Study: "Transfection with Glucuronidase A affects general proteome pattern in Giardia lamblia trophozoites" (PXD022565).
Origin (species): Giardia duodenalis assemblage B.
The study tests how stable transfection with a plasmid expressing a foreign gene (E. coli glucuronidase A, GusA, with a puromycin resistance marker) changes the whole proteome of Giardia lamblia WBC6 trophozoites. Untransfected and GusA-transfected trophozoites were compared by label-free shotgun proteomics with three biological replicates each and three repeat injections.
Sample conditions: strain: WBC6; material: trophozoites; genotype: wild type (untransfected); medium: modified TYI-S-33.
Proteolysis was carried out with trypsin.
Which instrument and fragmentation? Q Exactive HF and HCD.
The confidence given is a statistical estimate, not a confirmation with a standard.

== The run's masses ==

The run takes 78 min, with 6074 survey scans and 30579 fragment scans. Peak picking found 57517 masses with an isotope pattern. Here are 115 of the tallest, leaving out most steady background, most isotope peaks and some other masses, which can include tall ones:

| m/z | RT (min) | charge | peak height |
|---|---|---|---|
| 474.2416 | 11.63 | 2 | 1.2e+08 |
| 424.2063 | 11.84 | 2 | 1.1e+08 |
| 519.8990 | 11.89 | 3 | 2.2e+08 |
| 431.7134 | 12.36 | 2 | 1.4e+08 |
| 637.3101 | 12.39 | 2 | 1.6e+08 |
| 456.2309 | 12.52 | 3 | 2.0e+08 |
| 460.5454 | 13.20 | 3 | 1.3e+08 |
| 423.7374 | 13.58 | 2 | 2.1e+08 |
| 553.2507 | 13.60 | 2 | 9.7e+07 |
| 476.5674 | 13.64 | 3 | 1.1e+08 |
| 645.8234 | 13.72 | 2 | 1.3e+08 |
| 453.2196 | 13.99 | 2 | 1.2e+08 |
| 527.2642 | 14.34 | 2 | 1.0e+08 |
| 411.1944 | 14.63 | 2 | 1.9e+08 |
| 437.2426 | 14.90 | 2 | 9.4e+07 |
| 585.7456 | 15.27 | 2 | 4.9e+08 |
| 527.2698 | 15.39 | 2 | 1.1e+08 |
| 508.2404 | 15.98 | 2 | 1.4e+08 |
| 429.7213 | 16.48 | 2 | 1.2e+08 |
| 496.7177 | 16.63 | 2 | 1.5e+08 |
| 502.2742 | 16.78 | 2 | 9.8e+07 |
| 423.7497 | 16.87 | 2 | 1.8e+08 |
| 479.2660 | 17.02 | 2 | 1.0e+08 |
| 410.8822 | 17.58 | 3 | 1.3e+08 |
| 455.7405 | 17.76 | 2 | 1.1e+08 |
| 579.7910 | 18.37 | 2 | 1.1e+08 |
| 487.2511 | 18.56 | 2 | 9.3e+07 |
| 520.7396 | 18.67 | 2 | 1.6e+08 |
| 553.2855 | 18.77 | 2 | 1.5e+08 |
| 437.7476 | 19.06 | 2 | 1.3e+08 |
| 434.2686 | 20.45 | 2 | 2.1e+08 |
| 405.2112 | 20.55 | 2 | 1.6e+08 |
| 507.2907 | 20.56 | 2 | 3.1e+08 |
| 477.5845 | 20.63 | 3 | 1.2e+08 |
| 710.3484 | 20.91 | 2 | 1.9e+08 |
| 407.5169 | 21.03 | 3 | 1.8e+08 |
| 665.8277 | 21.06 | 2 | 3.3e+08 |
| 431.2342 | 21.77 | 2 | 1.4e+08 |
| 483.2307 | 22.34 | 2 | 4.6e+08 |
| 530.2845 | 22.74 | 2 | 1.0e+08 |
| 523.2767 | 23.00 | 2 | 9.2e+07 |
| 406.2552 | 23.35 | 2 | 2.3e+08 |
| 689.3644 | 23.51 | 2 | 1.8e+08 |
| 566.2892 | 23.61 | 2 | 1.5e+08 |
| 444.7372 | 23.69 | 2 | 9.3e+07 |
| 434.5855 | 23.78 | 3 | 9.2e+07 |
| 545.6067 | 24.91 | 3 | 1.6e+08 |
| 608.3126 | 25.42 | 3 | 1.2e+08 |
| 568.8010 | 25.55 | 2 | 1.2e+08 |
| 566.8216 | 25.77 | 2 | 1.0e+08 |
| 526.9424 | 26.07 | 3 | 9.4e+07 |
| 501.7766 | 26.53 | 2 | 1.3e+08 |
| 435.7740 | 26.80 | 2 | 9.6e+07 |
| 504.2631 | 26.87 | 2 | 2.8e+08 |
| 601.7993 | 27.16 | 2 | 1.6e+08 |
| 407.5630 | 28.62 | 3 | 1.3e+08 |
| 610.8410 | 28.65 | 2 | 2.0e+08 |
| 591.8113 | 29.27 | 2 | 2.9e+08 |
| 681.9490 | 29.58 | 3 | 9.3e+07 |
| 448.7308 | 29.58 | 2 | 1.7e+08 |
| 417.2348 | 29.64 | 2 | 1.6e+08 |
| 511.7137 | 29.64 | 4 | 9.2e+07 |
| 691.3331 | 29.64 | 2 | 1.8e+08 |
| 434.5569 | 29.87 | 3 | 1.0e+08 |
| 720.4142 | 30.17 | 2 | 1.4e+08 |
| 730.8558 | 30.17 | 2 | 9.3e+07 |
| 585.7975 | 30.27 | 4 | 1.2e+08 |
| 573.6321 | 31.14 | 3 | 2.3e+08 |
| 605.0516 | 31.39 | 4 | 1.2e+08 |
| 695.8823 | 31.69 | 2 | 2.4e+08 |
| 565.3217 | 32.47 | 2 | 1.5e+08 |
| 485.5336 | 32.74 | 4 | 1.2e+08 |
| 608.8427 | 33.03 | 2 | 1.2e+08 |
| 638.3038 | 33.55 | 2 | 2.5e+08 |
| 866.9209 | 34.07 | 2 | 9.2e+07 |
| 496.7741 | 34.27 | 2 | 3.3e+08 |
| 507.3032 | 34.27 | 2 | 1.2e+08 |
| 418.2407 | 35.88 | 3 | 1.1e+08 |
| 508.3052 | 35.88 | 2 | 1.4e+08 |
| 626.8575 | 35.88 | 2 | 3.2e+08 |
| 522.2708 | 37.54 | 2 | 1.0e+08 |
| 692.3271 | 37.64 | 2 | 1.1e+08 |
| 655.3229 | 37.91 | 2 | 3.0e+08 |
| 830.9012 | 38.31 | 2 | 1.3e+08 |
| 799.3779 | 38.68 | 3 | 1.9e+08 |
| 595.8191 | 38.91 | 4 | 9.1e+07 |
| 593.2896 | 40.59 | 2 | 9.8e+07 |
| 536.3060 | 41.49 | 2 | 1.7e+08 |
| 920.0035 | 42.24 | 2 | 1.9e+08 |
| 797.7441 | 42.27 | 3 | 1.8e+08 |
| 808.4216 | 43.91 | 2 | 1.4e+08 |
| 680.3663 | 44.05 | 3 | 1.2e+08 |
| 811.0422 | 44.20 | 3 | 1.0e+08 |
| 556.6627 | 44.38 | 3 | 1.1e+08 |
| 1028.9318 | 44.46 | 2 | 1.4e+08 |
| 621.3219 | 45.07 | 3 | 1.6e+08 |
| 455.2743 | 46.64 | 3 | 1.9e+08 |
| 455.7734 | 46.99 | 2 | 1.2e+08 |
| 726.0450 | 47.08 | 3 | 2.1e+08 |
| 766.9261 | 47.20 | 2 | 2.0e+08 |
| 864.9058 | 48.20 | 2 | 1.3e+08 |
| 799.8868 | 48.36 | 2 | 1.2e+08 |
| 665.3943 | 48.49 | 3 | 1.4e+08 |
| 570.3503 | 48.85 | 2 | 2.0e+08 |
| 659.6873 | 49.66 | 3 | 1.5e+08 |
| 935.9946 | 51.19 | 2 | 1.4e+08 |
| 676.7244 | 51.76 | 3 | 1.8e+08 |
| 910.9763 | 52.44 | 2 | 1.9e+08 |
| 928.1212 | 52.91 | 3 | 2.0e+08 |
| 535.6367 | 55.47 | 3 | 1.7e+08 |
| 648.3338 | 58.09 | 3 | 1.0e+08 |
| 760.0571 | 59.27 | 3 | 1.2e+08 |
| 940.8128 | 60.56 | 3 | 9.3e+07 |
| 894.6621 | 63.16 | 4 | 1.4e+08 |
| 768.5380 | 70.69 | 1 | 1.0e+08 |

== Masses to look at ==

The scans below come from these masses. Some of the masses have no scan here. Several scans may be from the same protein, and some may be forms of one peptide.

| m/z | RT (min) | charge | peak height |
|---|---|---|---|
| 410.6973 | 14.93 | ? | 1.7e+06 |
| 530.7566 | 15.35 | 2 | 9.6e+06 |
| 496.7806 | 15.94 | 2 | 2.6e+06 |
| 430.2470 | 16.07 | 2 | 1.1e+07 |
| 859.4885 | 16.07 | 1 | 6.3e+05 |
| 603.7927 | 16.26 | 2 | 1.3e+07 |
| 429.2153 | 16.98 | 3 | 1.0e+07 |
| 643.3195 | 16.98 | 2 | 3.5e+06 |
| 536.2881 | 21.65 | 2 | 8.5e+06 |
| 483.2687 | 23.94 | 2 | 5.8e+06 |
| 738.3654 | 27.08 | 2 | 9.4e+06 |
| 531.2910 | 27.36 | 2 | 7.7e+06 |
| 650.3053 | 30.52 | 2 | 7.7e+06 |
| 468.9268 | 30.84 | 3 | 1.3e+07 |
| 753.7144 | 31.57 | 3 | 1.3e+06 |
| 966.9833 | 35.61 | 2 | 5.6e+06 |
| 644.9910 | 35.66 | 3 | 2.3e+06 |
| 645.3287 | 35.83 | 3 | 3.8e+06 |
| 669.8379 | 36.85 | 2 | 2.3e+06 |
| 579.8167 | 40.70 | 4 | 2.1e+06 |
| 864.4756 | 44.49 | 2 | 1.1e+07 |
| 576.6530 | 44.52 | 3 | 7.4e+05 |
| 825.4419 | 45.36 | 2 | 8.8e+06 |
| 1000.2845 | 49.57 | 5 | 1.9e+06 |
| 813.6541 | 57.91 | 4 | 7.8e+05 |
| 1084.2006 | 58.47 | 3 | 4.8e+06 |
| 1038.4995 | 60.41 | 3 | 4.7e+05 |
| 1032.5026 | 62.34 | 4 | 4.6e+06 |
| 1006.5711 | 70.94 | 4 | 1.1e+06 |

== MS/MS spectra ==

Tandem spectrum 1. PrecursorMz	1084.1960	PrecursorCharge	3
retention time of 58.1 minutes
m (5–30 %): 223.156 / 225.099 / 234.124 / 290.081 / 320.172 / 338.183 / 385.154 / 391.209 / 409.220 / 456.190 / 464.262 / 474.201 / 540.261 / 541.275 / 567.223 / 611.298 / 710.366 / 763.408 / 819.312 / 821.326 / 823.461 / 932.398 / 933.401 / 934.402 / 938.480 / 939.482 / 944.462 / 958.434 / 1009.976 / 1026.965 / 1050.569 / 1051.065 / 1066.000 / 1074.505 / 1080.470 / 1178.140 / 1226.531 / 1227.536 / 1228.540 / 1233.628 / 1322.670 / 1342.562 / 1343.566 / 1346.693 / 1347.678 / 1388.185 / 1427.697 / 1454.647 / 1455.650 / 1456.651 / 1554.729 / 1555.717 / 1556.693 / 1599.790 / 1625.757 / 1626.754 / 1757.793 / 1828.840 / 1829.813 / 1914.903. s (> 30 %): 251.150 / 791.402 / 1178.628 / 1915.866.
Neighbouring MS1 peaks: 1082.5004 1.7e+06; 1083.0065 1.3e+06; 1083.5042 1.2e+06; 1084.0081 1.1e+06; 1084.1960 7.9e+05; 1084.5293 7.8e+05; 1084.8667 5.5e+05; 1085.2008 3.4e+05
Best match: RGWMFIPPYNSFDVIEGQGTIAHELMNK [60%]
Ions assigned: 791.402 b6 | 939.482 y8-NH3 isotope | 1427.697 y13 | 938.480 y8-NH3 | 763.408 a6

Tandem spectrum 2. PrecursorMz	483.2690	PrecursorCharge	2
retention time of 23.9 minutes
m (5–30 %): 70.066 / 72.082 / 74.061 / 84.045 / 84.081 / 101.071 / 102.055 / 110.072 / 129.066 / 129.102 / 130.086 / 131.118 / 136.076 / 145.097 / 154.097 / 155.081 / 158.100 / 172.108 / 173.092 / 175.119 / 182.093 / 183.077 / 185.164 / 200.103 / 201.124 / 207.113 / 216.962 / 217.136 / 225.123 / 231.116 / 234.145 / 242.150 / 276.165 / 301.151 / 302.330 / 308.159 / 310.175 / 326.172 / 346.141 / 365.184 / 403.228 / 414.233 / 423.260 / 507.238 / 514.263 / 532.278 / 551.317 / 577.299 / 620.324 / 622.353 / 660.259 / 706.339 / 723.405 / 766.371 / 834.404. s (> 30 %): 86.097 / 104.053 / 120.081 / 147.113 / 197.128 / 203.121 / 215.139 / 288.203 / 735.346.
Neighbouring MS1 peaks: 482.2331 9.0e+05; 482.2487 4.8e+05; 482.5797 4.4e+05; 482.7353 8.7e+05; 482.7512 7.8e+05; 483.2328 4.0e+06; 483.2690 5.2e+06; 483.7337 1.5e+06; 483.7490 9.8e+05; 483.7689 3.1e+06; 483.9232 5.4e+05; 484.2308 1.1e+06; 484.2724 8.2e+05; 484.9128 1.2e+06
Best match: EITAQIYK [95%]
Ions assigned: 86.097 immonium L/I | 215.139 a2 | 147.113 y1 | 74.061 immonium T | 310.175 y2 | 723.405 y6 | 129.102 y1-H2O | 84.045 immonium E-H2O | 101.071 immonium Q | 622.353 y5 | 84.081 immonium K-NH3 | 136.076 immonium Y | 301.151 int TAQ | 326.172 b3-H2O | 130.086 y1-NH3 | 225.123 b2-H2O | 423.260 y3 | 551.317 y4 | 102.055 a1 | 276.165 y4^2 | 414.233 int ITAQ

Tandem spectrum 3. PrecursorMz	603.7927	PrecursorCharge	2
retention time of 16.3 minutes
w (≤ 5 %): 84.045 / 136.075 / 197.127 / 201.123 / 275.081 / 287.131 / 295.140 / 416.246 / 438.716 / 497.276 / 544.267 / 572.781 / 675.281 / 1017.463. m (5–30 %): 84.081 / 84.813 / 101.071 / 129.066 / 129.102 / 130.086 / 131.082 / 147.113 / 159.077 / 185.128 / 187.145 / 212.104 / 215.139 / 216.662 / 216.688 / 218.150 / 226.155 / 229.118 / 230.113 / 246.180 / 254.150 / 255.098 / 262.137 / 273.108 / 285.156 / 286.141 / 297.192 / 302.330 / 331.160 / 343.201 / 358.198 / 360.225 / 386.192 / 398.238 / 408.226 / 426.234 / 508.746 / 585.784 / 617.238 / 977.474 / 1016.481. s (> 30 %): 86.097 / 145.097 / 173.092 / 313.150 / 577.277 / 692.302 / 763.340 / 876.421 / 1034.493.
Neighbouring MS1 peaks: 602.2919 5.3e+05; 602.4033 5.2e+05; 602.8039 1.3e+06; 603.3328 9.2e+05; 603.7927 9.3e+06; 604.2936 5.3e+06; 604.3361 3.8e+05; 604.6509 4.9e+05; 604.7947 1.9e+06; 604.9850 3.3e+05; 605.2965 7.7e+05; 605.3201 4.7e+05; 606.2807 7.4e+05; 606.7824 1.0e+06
Best match: TAGTIADGC[+57.0215]NVK [99%]
Ions assigned: 763.340 y7 | 145.097 a2 | 173.092 b2 | 692.302 y6 | 86.097 immonium L/I | 313.150 b4-H2O | 577.277 y5 | 1034.493 y10 | 876.421 y8 | 230.113 b3 | 331.160 b4 | 129.102 y1-H2O | 147.113 y1 | 159.077 int GT | 101.071 int AG-CO | 426.234 b5-H2O | 187.145 int TI-CO | 508.746 y10-H2O^2 | 360.225 y3 | 215.139 int TI | 212.104 b3-H2O | 84.081 immonium K-NH3 | 977.474 y9 | 1016.481 y10-H2O | 246.180 y2 | 131.082 int GT-CO | 130.086 y1-NH3 | 129.066 int AG | 343.201 y3-NH3 | 185.128 int IA | 675.281 y6-NH3 | 275.081 int C[+57.0215]N | 497.276 b6-H2O | 544.267 y11-H2O^2 | 1017.463 y10-NH3 | 197.127 int TI-H2O | 438.716 y8^2

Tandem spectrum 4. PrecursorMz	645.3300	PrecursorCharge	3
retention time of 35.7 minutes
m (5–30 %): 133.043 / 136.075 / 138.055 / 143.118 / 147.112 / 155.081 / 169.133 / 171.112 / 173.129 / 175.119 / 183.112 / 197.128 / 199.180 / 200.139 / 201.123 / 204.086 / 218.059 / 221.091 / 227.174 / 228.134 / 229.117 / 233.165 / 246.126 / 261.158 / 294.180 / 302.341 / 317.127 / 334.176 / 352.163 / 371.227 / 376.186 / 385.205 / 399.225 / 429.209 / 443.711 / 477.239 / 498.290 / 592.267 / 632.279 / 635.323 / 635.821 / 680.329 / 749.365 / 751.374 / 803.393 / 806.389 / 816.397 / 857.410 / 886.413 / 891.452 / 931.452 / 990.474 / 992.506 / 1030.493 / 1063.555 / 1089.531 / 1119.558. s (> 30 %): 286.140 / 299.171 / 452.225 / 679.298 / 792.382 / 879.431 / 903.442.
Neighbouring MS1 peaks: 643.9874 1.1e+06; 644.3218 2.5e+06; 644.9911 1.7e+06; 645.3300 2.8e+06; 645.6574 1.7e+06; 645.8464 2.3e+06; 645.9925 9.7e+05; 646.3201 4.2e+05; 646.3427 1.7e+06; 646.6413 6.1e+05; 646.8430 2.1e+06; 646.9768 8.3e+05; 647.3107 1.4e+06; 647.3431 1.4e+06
Best match: LLETTGVC[+57.0215]GVPGNGFQQR isolated at M+1 [90%]
Ions assigned: 903.442 y8 | 452.225 y8^2 | 806.389 y7 | 175.119 y1 | 199.180 a2 | 443.711 y8-NH3^2 | 227.174 b2 | 886.413 y8-NH3 | 635.323 y5 | 749.365 y6 | 133.043 immonium C(cam) | 317.127 int GVC[+57.0215] | 931.452 b9

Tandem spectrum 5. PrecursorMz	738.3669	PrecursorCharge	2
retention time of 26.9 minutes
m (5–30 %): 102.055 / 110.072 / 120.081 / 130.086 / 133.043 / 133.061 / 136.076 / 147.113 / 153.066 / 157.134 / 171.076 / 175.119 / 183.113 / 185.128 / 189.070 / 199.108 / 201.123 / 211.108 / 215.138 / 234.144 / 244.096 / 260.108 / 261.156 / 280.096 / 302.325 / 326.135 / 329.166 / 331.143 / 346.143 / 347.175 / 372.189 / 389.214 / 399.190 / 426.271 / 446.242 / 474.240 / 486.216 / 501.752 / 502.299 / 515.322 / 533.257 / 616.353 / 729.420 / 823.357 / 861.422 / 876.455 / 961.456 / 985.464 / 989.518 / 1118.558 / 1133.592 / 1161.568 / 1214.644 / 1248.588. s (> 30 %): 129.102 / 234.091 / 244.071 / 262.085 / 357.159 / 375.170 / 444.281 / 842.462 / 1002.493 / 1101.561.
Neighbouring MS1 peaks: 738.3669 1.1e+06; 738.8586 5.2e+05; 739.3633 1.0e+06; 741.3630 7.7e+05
Best match: C[+57.0215]TIVC[+57.0215]PETAPTVK [99%]
Ions assigned: 842.462 y8 | 357.159 b3-H2O | 1002.493 y9 | 375.170 b3 | 262.085 b2 | 444.281 y4 | 1101.561 y10 | 234.091 a2 | 129.102 y1-H2O | 147.113 y1 | 201.123 int TV | 133.043 a1 | 1214.644 y11 | 474.240 b4 | 515.322 y5 | 347.175 a3 | 446.242 a4 | 183.113 int TV-H2O | 130.086 y1-NH3 | 260.108 int VC[+57.0215] | 985.464 y9-NH3 | 102.055 immonium E | 426.271 y4-H2O | 399.190 int PETA | 215.138 int TI | 501.752 y9^2 | 199.108 int PT
Likely also present: EVDEQM[+15.9949]LNIQNK, 2+, precursor 738.85. Ions: 261.156 y2 | 389.214 y3 | 502.299 y4 | 876.455 y7 | 1248.588 y10

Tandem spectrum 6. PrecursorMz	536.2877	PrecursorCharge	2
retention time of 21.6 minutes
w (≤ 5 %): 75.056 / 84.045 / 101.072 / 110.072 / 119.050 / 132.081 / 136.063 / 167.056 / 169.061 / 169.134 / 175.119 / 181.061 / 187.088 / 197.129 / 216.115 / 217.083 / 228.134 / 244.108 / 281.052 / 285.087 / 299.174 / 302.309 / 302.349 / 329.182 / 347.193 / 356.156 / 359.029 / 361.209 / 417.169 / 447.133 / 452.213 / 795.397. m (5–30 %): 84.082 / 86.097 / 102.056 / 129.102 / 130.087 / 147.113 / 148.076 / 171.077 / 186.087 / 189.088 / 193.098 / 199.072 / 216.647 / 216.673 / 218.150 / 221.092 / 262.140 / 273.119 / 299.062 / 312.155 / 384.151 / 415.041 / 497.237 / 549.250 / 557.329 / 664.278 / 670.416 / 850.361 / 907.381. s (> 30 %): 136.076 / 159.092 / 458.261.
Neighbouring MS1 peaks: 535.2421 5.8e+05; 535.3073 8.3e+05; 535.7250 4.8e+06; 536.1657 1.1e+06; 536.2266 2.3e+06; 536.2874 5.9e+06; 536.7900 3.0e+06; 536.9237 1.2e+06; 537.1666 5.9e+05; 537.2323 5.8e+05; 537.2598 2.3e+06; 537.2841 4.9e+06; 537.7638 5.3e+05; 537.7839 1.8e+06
Best match: ESGQLVPVDK [99%]
Ions assigned: 458.261 y4 | 384.151 b4-H2O | 262.140 y2 | 129.102 y1-H2O | 557.329 y5 | 273.119 int SGQ | 147.113 y1 | 86.097 immonium L/I | 670.416 y6 | 497.237 b5-H2O | 84.082 immonium K-NH3 | 102.056 a1 | 189.088 a2 | 312.155 int PVD | 199.072 b2-H2O | 130.087 y1-NH3 | 101.072 immonium Q | 361.209 y3 | 217.083 b2 | 84.045 immonium E-H2O | 299.174 int GQL
Likely also present: YGWDSDEAK, 2+, precursor 535.73. Ions: 218.150 y2 | 221.092 b2 | 347.193 y3 | 549.250 y5 | 664.278 y6 | 850.361 y7 | 907.381 y8

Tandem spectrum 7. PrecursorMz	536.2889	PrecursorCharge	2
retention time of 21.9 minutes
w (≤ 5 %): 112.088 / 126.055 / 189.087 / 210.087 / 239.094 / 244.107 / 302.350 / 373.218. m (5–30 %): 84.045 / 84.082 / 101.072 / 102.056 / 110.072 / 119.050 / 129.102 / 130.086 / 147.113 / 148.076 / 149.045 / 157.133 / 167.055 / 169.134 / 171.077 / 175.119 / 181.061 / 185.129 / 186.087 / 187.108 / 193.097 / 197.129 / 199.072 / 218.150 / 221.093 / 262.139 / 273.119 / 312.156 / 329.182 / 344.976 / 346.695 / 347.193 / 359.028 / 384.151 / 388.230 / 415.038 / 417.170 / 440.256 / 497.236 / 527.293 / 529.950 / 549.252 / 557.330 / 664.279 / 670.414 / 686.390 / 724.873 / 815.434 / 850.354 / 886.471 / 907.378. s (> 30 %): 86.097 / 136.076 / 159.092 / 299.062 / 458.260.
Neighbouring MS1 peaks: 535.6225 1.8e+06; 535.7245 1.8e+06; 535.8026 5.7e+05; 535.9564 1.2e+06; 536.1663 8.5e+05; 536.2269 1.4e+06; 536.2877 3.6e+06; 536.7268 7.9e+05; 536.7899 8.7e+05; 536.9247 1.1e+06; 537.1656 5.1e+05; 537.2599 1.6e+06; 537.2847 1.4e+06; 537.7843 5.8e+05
Same precursor as scan 6 and at about the same time. Recurring here: that scan's y1, y2, y4, y5 and y6.
Best match: ESGQLVPVDK [99%]
Ions assigned: 458.260 y4 | 86.097 immonium L/I | 129.102 y1-H2O | 384.151 b4-H2O | 147.113 y1 | 262.139 y2 | 273.119 int SGQ | 557.330 y5 | 84.082 immonium K-NH3 | 670.414 y6 | 102.056 a1 | 497.236 b5-H2O | 130.086 y1-NH3 | 101.072 immonium Q | 312.156 int PVD | 199.072 b2-H2O | 84.045 immonium E-H2O | 189.087 a2
Likely also present: YGWDSDEAK, 2+, precursor 535.73. Ions: 218.150 y2 | 221.093 b2 | 347.193 y3 | 549.252 y5 | 664.279 y6 | 850.354 y7 | 907.378 y8

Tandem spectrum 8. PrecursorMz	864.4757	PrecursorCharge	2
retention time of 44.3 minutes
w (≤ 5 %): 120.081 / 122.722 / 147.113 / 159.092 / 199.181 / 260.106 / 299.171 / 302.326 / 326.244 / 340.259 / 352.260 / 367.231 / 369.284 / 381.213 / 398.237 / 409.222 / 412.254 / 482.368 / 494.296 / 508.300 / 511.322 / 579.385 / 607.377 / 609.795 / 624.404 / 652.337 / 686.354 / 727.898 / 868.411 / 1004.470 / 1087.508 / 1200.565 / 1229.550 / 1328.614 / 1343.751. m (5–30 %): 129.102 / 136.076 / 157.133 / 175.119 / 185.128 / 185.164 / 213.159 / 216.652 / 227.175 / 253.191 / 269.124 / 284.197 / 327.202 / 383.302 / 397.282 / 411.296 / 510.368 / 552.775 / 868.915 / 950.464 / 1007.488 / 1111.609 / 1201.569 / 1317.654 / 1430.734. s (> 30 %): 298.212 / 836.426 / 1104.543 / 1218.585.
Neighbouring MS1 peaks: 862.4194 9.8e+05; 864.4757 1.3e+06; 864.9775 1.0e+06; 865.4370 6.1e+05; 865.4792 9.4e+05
Best match: ALILVNPGNPSGSVFSR [99%]
Ions assigned: 1104.543 y11 | 1218.585 y12 | 298.212 b3 | 836.426 y8 | 411.296 b4 | 1317.654 y13 | 185.128 b2 | 552.775 y11^2 | 1007.488 y10 | 227.175 int LI | 1430.734 y14 | 157.133 a2 | 383.302 a4 | 175.119 y1 | 269.124 int NPG | 950.464 y9 | 510.368 b5 | 1201.569 y12-NH3 | 327.202 int LVN | 213.159 int LV | 185.164 int LV-CO | 199.181 int LI-CO | 409.222 y3 | 120.081 immonium F | 1087.508 y11-NH3 | 482.368 a5 | 652.337 y6 | 340.259 int LIL | 326.244 int ILV | 1200.565 y12-H2O | 624.404 b6 | 607.377 b6-NH3 | 609.795 y12^2

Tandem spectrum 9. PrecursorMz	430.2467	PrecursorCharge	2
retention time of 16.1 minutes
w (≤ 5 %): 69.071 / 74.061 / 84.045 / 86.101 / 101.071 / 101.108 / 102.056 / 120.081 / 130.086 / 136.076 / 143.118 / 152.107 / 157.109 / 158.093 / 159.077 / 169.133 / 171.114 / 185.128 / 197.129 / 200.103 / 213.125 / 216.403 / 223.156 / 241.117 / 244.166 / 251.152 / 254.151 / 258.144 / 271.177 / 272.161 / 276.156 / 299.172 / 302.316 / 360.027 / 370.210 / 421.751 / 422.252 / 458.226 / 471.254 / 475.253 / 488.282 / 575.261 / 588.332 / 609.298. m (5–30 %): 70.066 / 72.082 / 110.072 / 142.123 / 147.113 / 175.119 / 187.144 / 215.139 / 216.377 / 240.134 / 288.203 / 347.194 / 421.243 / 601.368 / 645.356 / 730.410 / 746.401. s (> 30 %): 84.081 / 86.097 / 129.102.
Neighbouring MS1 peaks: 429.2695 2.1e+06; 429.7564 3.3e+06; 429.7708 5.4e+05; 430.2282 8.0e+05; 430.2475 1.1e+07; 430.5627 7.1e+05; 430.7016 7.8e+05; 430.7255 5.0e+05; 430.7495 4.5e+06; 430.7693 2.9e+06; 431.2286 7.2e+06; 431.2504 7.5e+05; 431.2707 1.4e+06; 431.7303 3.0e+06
Best match: ITGIQAEK [99%]
Ions assigned: 86.097 immonium L/I | 84.081 immonium K-NH3 | 129.102 y1-H2O | 187.144 a2 | 645.356 y6 | 746.401 y7 | 215.139 b2 | 147.113 y1 | 421.243 prec-H2O^2 | 347.194 y3 | 299.172 int GIQ | 74.061 immonium T | 130.086 y1-NH3 | 101.071 immonium Q | 101.108 immonium K | 84.045 immonium E-H2O | 475.253 y4 | 258.144 y2-H2O | 458.226 y4-NH3 | 370.210 int GIQA | 272.161 b3 | 197.129 b2-H2O | 254.151 b3-H2O | 588.332 y5 | 159.077 int TG | 102.056 immonium E | 276.156 y2 | 171.114 int GI | 200.103 int QA | 143.118 int GI-CO | 244.166 a3

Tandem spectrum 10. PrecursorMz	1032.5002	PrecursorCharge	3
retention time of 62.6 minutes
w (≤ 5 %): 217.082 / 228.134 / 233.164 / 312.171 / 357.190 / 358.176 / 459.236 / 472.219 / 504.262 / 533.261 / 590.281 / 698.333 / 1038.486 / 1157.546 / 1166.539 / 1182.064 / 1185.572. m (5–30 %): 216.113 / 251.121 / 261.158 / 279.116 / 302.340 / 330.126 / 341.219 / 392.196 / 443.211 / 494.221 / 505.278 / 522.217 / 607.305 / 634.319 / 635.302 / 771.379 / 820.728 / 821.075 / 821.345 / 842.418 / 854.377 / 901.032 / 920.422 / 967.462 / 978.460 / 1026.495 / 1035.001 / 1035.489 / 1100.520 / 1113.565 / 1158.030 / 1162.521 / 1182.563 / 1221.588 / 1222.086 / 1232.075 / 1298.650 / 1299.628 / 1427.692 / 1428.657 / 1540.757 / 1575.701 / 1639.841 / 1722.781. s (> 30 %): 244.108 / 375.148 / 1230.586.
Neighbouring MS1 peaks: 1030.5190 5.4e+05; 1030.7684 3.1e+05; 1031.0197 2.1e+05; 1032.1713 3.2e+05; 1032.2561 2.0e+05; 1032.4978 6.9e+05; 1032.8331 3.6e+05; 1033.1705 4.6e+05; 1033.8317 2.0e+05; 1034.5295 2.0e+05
Best match: GWMFIPPYNSFDVIEGQGTIAHELMNK isolated at M+1 [99%]
Ions assigned: 1230.586 y22^2 | 375.148 b3 | 244.108 b2 | 522.217 b4 | 1222.086 b22-H2O^2 | 607.305 a5 | 635.302 b5 | 842.418 y7 | 279.116 int MF | 771.379 y6 | 1298.650 y12 | 1221.588 y22-H2O^2 | 1427.692 y13 | 494.221 a4 | 505.278 y4 | 1182.563 y21^2 isotope | 634.319 y5 | 1639.841 y15 | 251.121 int MF-CO | 216.113 a2 | 1113.565 y10 | 392.196 y3 | 1026.495 prec-NH3^3 | 261.158 y2 | 358.176 int PPY | 1182.064 y21^2 | 472.219 int PPYN

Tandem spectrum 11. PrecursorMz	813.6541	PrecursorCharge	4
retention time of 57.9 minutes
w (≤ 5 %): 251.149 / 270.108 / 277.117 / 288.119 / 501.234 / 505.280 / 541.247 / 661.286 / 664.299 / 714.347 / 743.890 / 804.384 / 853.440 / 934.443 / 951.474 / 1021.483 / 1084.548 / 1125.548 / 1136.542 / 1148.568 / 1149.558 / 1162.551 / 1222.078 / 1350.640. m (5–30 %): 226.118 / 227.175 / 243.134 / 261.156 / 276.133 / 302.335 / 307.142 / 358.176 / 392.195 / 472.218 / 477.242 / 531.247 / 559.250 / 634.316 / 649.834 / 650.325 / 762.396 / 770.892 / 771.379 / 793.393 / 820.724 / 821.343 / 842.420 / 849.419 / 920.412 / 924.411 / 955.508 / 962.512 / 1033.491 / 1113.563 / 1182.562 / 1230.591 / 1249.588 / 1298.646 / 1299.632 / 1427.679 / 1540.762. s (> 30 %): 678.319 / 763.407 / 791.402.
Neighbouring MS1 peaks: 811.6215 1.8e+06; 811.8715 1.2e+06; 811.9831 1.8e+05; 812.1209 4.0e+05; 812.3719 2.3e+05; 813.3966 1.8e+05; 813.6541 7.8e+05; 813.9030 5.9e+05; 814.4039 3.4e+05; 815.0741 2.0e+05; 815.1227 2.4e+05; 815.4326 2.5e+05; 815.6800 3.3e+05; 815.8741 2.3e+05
Best match: RGWMFIPPYNSFDVIEGQGTIAHELMNK isolated at M+1 [90%]; RGWMFIPPYN[+0.9840]SFDVIEGQGTIAHELMNK [5%]
Ions assigned for the first candidate: 791.402 b6 | 763.407 a6 | 678.319 b5 | 650.325 a5 | 1298.646 y12 | 842.420 y7 | 820.724 y22^3 | 1113.563 y10 | 531.247 b4 | 771.379 y6 | 261.156 y2 | 1427.679 y13 | 472.218 int PPYN | 392.195 y3 | 358.176 int PPY | 1540.762 y14 | 955.508 y8 | 1230.591 y22^2 | 770.892 y14^2 | 243.134 int IE | 559.250 int PPYNS | 634.316 y5 | 649.834 y12^2 | 1148.568 b9 | 714.347 y13^2 | 661.286 b5-NH3 | 505.280 y4 | 1222.078 y22-NH3^2 | 951.474 y17^2

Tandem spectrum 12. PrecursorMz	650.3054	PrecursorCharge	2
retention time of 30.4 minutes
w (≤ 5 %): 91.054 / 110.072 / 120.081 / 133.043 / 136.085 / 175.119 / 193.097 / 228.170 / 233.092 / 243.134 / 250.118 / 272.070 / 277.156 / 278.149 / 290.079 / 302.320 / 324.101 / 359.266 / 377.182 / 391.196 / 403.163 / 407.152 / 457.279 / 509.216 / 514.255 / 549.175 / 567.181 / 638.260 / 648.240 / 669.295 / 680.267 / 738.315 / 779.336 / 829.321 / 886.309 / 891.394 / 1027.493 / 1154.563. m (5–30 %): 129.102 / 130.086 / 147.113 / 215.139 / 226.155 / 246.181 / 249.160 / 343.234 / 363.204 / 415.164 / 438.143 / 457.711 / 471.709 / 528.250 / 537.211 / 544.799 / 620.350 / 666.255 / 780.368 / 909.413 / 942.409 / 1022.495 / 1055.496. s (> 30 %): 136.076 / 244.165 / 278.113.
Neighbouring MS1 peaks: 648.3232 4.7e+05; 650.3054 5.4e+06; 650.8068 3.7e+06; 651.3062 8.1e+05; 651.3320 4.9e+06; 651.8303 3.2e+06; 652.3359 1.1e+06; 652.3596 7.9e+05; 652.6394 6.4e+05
Best match: GGYLEC[+57.0215]YNVPK [99%]
Ions assigned: 136.076 immonium Y | 244.165 y2 | 278.113 b3 | 909.413 y7 | 780.368 y6 | 129.102 y1-H2O | 147.113 y1 | 1022.495 y8 | 438.143 int C[+57.0215]YN | 130.086 y1-NH3 | 226.155 y2-H2O | 249.160 int YL-CO | 215.139 int LE-CO | 537.211 int C[+57.0215]YNV | 363.204 a4 | 343.234 y3 | 243.134 int LE | 891.394 y7-H2O | 457.279 y4 | 391.196 b4 | 250.118 a3 | 133.043 immonium C(cam) | 324.101 int C[+57.0215]Y | 272.070 int EC[+57.0215]-H2O | 277.156 int YL | 377.182 int YNV | 290.079 int EC[+57.0215] | 680.267 b6 | 403.163 int LEC[+57.0215]

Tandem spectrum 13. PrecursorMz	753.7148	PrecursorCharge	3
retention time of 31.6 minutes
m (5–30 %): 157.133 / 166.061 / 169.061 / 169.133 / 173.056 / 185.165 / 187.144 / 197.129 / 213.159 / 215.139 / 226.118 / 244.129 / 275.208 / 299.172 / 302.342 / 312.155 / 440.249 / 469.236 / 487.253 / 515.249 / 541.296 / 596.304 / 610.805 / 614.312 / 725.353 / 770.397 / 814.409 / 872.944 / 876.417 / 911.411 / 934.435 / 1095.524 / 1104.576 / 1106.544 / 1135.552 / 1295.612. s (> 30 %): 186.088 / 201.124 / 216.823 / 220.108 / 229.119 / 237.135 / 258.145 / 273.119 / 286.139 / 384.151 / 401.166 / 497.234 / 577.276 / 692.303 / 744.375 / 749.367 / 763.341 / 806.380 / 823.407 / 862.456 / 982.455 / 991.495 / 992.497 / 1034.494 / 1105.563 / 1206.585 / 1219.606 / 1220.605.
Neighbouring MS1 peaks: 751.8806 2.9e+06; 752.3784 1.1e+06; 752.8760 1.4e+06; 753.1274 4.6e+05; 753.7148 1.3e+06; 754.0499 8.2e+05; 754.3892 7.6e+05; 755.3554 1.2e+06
Compared with scan 3, this peptide measures about 1052.55 Da heavier. Shared peaks include that scan's y5, y6, y7, y8 and y10.
Best match: ESGQLVPVDKTAGTIADGC[+57.0215]NVK [90%]
Ions assigned: 823.407 y16^2 | 384.151 b4-H2O | 763.341 y7 | 1034.494 y10 | 1206.585 y12 | 497.234 b5-H2O | 273.119 int SGQ | 577.276 y5 | 692.303 y6 | 440.249 int PVDK | 312.155 int PVD | 876.417 y8 | 814.409 y16-H2O^2 | 515.249 b5 | 872.944 y17^2 | 299.172 int GQL | 725.353 y14^2 | 614.312 b6 | 487.253 a5 | 541.296 int PVDKT | 596.304 b6-H2O

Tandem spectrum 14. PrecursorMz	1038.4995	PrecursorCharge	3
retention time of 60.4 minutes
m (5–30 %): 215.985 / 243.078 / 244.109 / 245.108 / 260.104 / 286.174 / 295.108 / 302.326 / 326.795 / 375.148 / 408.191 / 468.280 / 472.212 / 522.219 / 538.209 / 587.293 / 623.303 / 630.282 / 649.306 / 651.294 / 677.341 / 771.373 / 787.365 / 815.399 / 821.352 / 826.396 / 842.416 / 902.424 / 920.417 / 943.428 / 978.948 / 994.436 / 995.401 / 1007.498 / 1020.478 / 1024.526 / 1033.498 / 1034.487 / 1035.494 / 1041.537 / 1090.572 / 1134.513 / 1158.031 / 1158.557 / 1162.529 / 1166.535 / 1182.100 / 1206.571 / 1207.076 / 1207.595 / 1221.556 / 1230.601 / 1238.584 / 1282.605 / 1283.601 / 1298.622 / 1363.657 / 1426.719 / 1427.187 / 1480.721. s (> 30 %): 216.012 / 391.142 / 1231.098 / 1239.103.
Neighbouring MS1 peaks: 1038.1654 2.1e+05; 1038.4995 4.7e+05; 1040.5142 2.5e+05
Best match: GWM[+15.9949]FIPPYNSFDVIEGQGTIAHELMNK isolated at M+3 [75%]; GWM[+15.9949]FIPPYN[+0.9840]SFDVIEGQGTIAHELMNK isolated at M+2 [5%]
Ions assigned for the first candidate: 1231.098 y22^2 isotope | 1239.103 b22^2 | 391.142 b3 | 1230.601 y22^2 | 244.109 b2 | 538.209 b4 | 286.174 int TIA | 623.303 a5 | 651.294 b5 | 408.191 int M[+15.9949]FI | 842.416 y7 | 587.293 b5-CH4SO | 771.373 y6

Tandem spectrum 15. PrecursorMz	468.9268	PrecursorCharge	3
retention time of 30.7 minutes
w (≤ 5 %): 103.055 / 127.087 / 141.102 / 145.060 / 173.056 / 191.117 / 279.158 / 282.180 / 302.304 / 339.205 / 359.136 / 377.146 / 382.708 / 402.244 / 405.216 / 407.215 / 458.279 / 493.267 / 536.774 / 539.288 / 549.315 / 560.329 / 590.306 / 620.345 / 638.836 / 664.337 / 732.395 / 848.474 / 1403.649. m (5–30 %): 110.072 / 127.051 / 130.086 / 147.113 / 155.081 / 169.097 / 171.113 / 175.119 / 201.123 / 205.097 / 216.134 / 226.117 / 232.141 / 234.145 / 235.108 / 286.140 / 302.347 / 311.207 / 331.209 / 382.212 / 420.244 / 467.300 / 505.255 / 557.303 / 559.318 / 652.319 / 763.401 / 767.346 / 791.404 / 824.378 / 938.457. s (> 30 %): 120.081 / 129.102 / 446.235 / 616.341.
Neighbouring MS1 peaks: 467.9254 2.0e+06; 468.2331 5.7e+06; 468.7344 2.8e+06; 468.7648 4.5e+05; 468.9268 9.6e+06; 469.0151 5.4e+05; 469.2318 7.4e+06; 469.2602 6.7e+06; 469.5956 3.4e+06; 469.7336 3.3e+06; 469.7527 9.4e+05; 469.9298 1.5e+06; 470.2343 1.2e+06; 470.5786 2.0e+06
Best match: KGPALFSFHSVSK [99%]
Ions assigned: 120.081 immonium F | 129.102 y1-H2O | 110.072 immonium H | 226.117 int GPA | 234.145 y2 | 130.086 y1-NH3 | 147.113 y1 | 169.097 b2-NH3 | 938.457 y8 | 420.244 y4 | 791.404 y7 | 216.134 y2-H2O | 557.303 y5 | 467.300 b5 | 279.158 y5^2 | 282.180 int PAL | 493.267 b9^2 | 339.205 int GPAL | 539.288 y5-H2O | 638.836 y12^2 | 536.774 b10^2 | 848.474 b8

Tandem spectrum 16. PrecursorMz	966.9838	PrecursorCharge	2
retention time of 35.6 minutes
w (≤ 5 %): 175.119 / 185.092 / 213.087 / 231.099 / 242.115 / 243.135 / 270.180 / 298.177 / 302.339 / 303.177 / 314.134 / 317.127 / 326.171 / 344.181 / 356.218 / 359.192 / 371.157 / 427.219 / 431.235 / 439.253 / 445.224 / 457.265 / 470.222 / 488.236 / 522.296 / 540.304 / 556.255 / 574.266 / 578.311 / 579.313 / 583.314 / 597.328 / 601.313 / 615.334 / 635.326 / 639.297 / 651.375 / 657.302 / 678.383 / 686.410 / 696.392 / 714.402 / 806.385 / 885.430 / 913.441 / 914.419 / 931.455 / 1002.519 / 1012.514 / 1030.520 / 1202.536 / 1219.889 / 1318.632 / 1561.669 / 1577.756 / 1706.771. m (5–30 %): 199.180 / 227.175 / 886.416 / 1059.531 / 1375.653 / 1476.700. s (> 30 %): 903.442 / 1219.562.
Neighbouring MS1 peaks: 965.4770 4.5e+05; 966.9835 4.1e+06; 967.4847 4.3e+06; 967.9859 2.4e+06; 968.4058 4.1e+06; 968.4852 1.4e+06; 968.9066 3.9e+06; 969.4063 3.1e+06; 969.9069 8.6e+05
Best match: LLETTGVC[+57.0215]GVPGNGFQQR [99%]
Ions assigned: 903.442 y8 | 1219.562 y11 | 1059.531 y10 | 1375.653 y13 | 227.175 b2 | 199.180 a2 | 886.416 y8-NH3 | 1476.700 y14 | 1318.632 y12 | 635.326 y5 | 1002.519 y9 | 696.392 b7-H2O | 317.127 int GVC[+57.0215] | 356.218 b3 | 714.402 b7 | 175.119 y1 | 1577.756 y15 | 806.385 y7 | 1202.536 y11-NH3 | 326.171 int LET-H2O | 431.235 y3 | 1012.514 b10-H2O | 540.304 b5-H2O | 457.265 b4 | 243.135 int LE | 597.328 b6-H2O | 931.455 b9 | 303.177 y2 | 615.334 b6 | 913.441 b9-H2O | 213.087 int ET-H2O | 344.181 int LET | 359.192 int TTGV | 1030.520 b10 | 231.099 int ET | 686.410 a7 | 439.253 b4-H2O

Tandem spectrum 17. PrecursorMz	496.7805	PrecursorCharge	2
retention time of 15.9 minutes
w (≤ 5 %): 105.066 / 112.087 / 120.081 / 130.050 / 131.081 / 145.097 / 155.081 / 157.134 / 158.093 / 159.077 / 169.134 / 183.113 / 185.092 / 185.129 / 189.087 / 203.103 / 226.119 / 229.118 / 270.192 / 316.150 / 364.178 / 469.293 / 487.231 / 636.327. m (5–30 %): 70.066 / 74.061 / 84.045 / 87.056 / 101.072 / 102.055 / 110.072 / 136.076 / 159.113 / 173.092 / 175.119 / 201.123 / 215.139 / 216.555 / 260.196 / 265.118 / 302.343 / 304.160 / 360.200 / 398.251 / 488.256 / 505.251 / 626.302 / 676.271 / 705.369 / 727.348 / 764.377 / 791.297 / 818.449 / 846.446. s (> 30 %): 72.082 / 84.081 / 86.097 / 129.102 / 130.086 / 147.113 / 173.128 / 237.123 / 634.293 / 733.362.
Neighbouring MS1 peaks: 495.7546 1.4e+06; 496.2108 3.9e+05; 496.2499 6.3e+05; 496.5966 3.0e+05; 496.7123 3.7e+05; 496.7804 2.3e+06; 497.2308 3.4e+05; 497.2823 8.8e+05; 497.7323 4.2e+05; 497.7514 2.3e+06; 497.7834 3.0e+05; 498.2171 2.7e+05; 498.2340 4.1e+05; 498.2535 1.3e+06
Best match: RYNAEVIK [95%]
Ions assigned: 86.097 immonium L/I | 129.102 y1-H2O | 147.113 y1 | 733.362 b6 | 72.082 immonium V | 634.293 b5 | 84.081 immonium K-NH3 | 130.086 y1-NH3 | 136.076 immonium Y | 102.055 immonium E | 260.196 y2 | 846.446 b7 | 818.449 a7 | 84.045 immonium E-H2O | 705.369 a6 | 505.251 b4 | 87.056 immonium N | 112.087 immonium R-NH3

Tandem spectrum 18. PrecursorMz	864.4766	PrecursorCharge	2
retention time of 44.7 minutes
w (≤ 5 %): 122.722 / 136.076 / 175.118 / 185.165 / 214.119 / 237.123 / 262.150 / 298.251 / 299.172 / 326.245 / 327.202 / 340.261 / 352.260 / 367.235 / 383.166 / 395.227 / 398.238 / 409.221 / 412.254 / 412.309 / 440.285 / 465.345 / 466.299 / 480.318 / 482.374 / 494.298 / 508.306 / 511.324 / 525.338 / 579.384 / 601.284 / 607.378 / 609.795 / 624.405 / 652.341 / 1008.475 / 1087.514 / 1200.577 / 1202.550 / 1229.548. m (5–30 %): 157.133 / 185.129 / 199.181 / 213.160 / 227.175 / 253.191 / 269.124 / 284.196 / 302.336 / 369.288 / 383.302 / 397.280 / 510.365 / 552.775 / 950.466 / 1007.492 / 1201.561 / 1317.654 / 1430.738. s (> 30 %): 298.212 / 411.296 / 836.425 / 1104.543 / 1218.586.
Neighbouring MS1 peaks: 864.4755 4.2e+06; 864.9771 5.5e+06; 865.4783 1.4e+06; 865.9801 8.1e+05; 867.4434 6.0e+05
Same precursor as scan 8 and at about the same time. The peaks in common include that scan's y9, y10, y11, y11^2, y12, y12^2, y13 and y14.
Best match: ALILVNPGNPSGSVFSR [99%]
Ions assigned: 1104.543 y11 | 298.212 b3 | 1218.586 y12 | 836.425 y8 | 411.296 b4 | 185.129 b2 | 1317.654 y13 | 552.775 y11^2 | 227.175 int LI | 1007.492 y10 | 510.365 b5 | 1430.738 y14 | 213.160 int LV | 383.302 a4 | 157.133 a2 | 1201.561 y12-NH3 | 269.124 int NPG | 199.181 int LI-CO | 950.466 y9 | 409.221 y3 | 175.118 y1 | 185.165 int LV-CO | 326.245 int ILV | 327.202 int LVN | 1200.577 y12-H2O | 609.795 y12^2 | 1087.514 y11-NH3 | 340.261 int LIL | 262.150 y2 | 624.405 b6 | 652.341 y6 | 383.166 int NPGN | 601.284 y12-NH3^2 | 607.378 b6-NH3 | 440.285 int ILVN | 214.119 int VN

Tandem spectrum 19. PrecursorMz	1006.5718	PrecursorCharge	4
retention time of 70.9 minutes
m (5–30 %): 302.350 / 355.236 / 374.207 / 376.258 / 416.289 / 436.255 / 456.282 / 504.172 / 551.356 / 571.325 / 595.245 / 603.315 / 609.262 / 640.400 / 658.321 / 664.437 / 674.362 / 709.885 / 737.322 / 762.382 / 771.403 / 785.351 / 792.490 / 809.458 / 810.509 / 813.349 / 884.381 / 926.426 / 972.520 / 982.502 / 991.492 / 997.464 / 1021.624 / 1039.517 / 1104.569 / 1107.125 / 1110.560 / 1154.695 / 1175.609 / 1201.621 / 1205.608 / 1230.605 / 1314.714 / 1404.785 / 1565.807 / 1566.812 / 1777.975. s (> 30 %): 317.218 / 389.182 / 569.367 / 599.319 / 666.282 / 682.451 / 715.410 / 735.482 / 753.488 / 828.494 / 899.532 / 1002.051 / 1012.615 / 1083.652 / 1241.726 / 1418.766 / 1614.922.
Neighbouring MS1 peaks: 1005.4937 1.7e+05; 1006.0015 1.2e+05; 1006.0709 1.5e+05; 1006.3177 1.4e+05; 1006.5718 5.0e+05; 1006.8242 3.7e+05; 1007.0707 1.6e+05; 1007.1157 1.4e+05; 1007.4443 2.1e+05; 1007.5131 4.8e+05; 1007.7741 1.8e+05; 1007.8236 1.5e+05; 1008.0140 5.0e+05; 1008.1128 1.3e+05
Best match: TVLQLLAGPNPGDGAFLLPIPQYPLYSAAITLNNAVAVK isolated at M+3 [50%]
Ions assigned: 828.494 y8 | 317.218 y3 | 715.410 y7 | 416.289 y4 | 1777.975 b18

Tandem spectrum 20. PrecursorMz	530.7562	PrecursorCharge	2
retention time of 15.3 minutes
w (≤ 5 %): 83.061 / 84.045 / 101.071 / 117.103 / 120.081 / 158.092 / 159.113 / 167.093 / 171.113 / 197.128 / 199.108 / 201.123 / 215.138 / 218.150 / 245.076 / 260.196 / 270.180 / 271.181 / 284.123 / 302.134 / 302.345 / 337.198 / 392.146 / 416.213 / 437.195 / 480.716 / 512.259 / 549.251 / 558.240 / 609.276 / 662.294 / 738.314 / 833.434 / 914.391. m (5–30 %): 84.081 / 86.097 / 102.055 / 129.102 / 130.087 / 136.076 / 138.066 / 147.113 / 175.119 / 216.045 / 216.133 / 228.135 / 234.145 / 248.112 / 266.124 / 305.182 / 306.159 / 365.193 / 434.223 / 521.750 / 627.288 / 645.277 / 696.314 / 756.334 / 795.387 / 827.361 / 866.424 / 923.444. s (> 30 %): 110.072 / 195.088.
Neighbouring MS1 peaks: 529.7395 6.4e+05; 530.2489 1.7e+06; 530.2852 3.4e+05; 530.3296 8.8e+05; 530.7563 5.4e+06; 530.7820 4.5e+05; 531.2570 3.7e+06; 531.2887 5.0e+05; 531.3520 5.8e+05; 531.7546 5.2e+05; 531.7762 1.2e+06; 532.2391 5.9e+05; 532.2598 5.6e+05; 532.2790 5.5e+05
Best match: HGAVFDEASK [99%]
Ions assigned: 110.072 immonium H | 195.088 b2 | 129.102 y1-H2O | 147.113 y1 | 923.444 y9 | 234.145 y2 | 84.081 immonium K-NH3 | 130.087 y1-NH3 | 266.124 b3 | 434.223 y4 | 305.182 y3 | 365.193 b4 | 627.288 b6 | 756.334 b7 | 696.314 y6 | 102.055 immonium E | 866.424 y8 | 248.112 b3-H2O | 216.133 y2-H2O | 795.387 y7 | 228.135 int GAV | 827.361 b8 | 521.750 prec-H2O^2 | 167.093 a2 | 512.259 b5 | 416.213 y4-H2O | 171.113 int AV | 337.198 a4 | 549.251 y5 | 245.076 int DE | 84.045 immonium E-H2O | 120.081 immonium F | 914.391 b9 | 392.146 int FDE | 738.314 b7-H2O | 609.276 b6-H2O

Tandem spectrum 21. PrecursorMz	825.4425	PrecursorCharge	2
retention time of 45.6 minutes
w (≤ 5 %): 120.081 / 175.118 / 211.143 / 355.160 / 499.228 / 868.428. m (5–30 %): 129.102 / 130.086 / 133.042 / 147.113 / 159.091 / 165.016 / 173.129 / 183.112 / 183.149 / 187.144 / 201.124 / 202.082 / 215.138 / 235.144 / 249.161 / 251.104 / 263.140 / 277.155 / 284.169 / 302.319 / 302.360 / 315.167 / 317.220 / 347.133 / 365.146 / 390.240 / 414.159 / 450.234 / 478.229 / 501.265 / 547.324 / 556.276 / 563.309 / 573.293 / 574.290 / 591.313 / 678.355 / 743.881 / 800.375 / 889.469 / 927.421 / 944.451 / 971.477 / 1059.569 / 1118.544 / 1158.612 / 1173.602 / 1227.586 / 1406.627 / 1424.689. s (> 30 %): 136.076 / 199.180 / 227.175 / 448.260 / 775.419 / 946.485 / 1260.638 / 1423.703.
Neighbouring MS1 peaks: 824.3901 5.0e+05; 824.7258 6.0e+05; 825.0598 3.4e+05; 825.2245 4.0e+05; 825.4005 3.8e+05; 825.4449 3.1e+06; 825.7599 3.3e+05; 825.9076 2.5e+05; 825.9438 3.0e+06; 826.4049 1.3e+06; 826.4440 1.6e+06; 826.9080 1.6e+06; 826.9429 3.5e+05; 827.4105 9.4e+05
Best match: IIYSNIGNPMVMGLK [99%]
Ions assigned: 946.485 y9 | 199.180 a2 | 136.076 immonium Y | 227.175 b2 | 775.419 y7 | 448.260 y4 | 1423.703 y13 | 1260.638 y12 | 1059.569 y10 | 317.220 y3 | 889.469 y8 | 365.146 int YSN | 129.102 y1-H2O | 547.324 y5 | 147.113 y1 | 1173.602 y11 | 478.229 int IYSN | 390.240 b3 | 574.290 b5-NH3 | 202.082 int SN | 249.161 int IY-CO | 347.133 int YSN-H2O | 591.313 b5 | 277.155 int IY | 315.167 int SNI | 251.104 int YS | 130.086 y1-NH3 | 573.293 b5-H2O | 678.355 y6

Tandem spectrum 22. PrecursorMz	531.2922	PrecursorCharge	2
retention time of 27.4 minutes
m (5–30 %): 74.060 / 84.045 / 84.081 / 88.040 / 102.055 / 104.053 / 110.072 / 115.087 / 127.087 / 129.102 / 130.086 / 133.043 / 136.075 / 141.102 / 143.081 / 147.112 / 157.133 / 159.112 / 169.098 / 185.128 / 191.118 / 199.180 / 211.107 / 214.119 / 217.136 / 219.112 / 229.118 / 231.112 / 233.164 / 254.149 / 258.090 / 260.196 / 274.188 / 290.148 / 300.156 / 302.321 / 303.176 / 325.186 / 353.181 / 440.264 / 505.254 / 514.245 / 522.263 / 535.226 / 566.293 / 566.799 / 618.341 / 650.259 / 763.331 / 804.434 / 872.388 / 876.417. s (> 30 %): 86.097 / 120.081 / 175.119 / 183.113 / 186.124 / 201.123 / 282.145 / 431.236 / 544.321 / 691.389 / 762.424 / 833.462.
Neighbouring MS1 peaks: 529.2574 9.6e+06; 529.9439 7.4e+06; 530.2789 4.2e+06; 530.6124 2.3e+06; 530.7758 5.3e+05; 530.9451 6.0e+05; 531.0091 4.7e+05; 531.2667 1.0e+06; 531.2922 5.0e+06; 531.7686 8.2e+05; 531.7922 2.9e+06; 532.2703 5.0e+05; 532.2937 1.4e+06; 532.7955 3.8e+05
Best match: EVAAFIQQR [99%]
Ions assigned: 201.123 a2 | 833.462 y7 | 691.389 y5 | 86.097 immonium L/I | 544.321 y4 | 282.145 b3-H2O | 175.119 y1 | 431.236 y3 | 762.424 y6 | 120.081 immonium F | 229.118 b2 | 353.181 b4-H2O | 211.107 b2-H2O | 300.156 b3 | 303.176 y2 | 102.055 a1 | 115.087 int AA-CO | 143.081 int AA | 191.118 int AF-CO | 290.148 int AAF | 84.045 immonium E-H2O | 219.112 int AF

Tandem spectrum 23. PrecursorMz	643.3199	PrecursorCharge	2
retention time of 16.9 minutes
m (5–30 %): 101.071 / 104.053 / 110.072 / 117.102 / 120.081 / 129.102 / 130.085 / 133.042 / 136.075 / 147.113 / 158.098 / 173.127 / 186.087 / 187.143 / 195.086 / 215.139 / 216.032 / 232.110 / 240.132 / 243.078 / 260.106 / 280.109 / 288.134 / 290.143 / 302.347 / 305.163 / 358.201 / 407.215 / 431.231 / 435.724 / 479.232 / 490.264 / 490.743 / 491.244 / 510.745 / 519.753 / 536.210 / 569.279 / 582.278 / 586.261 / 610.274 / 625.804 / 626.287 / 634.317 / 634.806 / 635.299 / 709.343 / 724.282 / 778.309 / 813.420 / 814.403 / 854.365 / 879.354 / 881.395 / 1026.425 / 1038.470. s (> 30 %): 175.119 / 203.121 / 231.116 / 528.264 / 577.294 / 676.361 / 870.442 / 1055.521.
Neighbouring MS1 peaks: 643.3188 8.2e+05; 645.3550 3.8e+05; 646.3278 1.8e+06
Best match: MVGQGHVSSIDR [99%]
Ions assigned: 203.121 a2 | 528.264 y10^2 | 175.119 y1 | 577.294 y5 | 870.442 y8 | 1055.521 y10 | 676.361 y6 | 231.116 b2 | 813.420 y7 | 104.053 immonium M | 407.215 y7^2 | 435.724 y8^2 | 610.274 b6 | 110.072 immonium H | 634.806 prec-NH3^2 | 490.264 y4 | 709.343 b7 | 101.071 immonium Q | 634.317 prec-H2O^2 | 491.244 y9-NH3^2 | 519.753 y10-NH3^2 | 582.278 a6 | 490.743 y9-H2O^2 | 186.087 int GQ | 290.143 y2 | 288.134 b3 | 195.086 int GH

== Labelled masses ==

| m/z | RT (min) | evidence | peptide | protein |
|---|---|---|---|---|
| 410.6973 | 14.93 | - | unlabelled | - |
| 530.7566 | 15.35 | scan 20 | HGAVFDEASK | Threonine dehydratase lateral transfer candidate (A0A132NZ77) |
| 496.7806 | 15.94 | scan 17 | RYNAEVIK | Threonine dehydratase lateral transfer candidate (A0A132NZ77) |
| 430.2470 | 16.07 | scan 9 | ITGIQAEK | Threonine dehydratase lateral transfer candidate (A0A132NZ77) |
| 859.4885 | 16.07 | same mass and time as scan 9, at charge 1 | ITGIQAEK | Threonine dehydratase lateral transfer candidate (A0A132NZ77) |
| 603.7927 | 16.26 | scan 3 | TAGTIADGC[+57.0215]NVK | Threonine dehydratase lateral transfer candidate (A0A132NZ77) |
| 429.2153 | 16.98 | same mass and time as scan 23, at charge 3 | MVGQGHVSSIDR | Threonine dehydratase lateral transfer candidate (A0A132NZ77) |
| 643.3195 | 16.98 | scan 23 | MVGQGHVSSIDR | Threonine dehydratase lateral transfer candidate (A0A132NZ77) |
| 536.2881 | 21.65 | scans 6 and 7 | ESGQLVPVDK | Threonine dehydratase lateral transfer candidate (A0A132NZ77) |
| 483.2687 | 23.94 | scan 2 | EITAQIYK | Putative Alanine aminotransferase (A0A132NU12) |
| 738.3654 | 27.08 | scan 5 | C[+57.0215]TIVC[+57.0215]PETAPTVK | Threonine dehydratase lateral transfer candidate (A0A132NZ77) |
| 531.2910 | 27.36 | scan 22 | EVAAFIQQR | Putative Alanine aminotransferase (A0A132NU12) |
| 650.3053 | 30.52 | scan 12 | GGYLEC[+57.0215]YNVPK | Putative Alanine aminotransferase (A0A132NU12) |
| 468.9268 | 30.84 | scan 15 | KGPALFSFHSVSK | Putative Alanine aminotransferase (A0A132NU12) |
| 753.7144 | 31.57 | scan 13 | ESGQLVPVDKTAGTIADGC[+57.0215]NVK | Threonine dehydratase lateral transfer candidate (A0A132NZ77) |
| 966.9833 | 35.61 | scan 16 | LLETTGVC[+57.0215]GVPGNGFQQR | Putative Alanine aminotransferase (A0A132NU12) |
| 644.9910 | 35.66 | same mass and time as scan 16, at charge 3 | LLETTGVC[+57.0215]GVPGNGFQQR | Putative Alanine aminotransferase (A0A132NU12) |
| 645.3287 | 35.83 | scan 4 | LLETTGVC[+57.0215]GVPGNGFQQR isolated at M+1 | Putative Alanine aminotransferase (A0A132NU12) |
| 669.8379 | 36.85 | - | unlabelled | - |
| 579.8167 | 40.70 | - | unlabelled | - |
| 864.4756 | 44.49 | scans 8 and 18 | ALILVNPGNPSGSVFSR | Putative Alanine aminotransferase (A0A132NU12) |
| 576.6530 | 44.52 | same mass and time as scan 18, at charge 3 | ALILVNPGNPSGSVFSR | Putative Alanine aminotransferase (A0A132NU12) |
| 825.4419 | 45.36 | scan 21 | IIYSNIGNPMVMGLK | Putative Alanine aminotransferase (A0A132NU12) |
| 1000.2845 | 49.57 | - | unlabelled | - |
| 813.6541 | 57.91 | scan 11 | RGWMFIPPYNSFDVIEGQGTIAHELMNK isolated at M+1 | Threonine dehydratase lateral transfer candidate (A0A132NZ77) |
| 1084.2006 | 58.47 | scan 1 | RGWMFIPPYNSFDVIEGQGTIAHELMNK (uncertain) | Threonine dehydratase lateral transfer candidate (A0A132NZ77), if the peptide is right |
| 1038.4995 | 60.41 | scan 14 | GWM[+15.9949]FIPPYNSFDVIEGQGTIAHELMNK isolated at M+3 (uncertain) | Threonine dehydratase lateral transfer candidate (A0A132NZ77), if the peptide is right |
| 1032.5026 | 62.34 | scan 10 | GWMFIPPYNSFDVIEGQGTIAHELMNK isolated at M+1 | Threonine dehydratase lateral transfer candidate (A0A132NZ77) |
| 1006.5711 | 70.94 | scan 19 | TVLQLLAGPNPGDGAFLLPIPQYPLYSAAITLNNAVAVK isolated at M+3 (uncertain) | Putative Alanine aminotransferase (A0A132NU12), if the peptide is right |

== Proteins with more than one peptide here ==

- Scans 2, 4, 8, 12, 15, 16, 18, 21 and 22: 7 peptides of Putative Alanine aminotransferase (QR46_2475, A0A132NU12). These scans cover residues 52-66, 131-139, 232-248, 304-316, 326-344 and 441-458 of its 521 residues. Scan 19 may belong here too.
- Scans 3, 5, 6, 7, 9, 10, 11, 13, 17, 20 and 23: 10 peptides of Threonine dehydratase lateral transfer candidate (QR46_0980, A0A132NZ77). These scans cover residues 596-608, 614-631, 640-679, 706-713 and 722-743 of its 943 residues. Scans 1 and 14 may belong here too.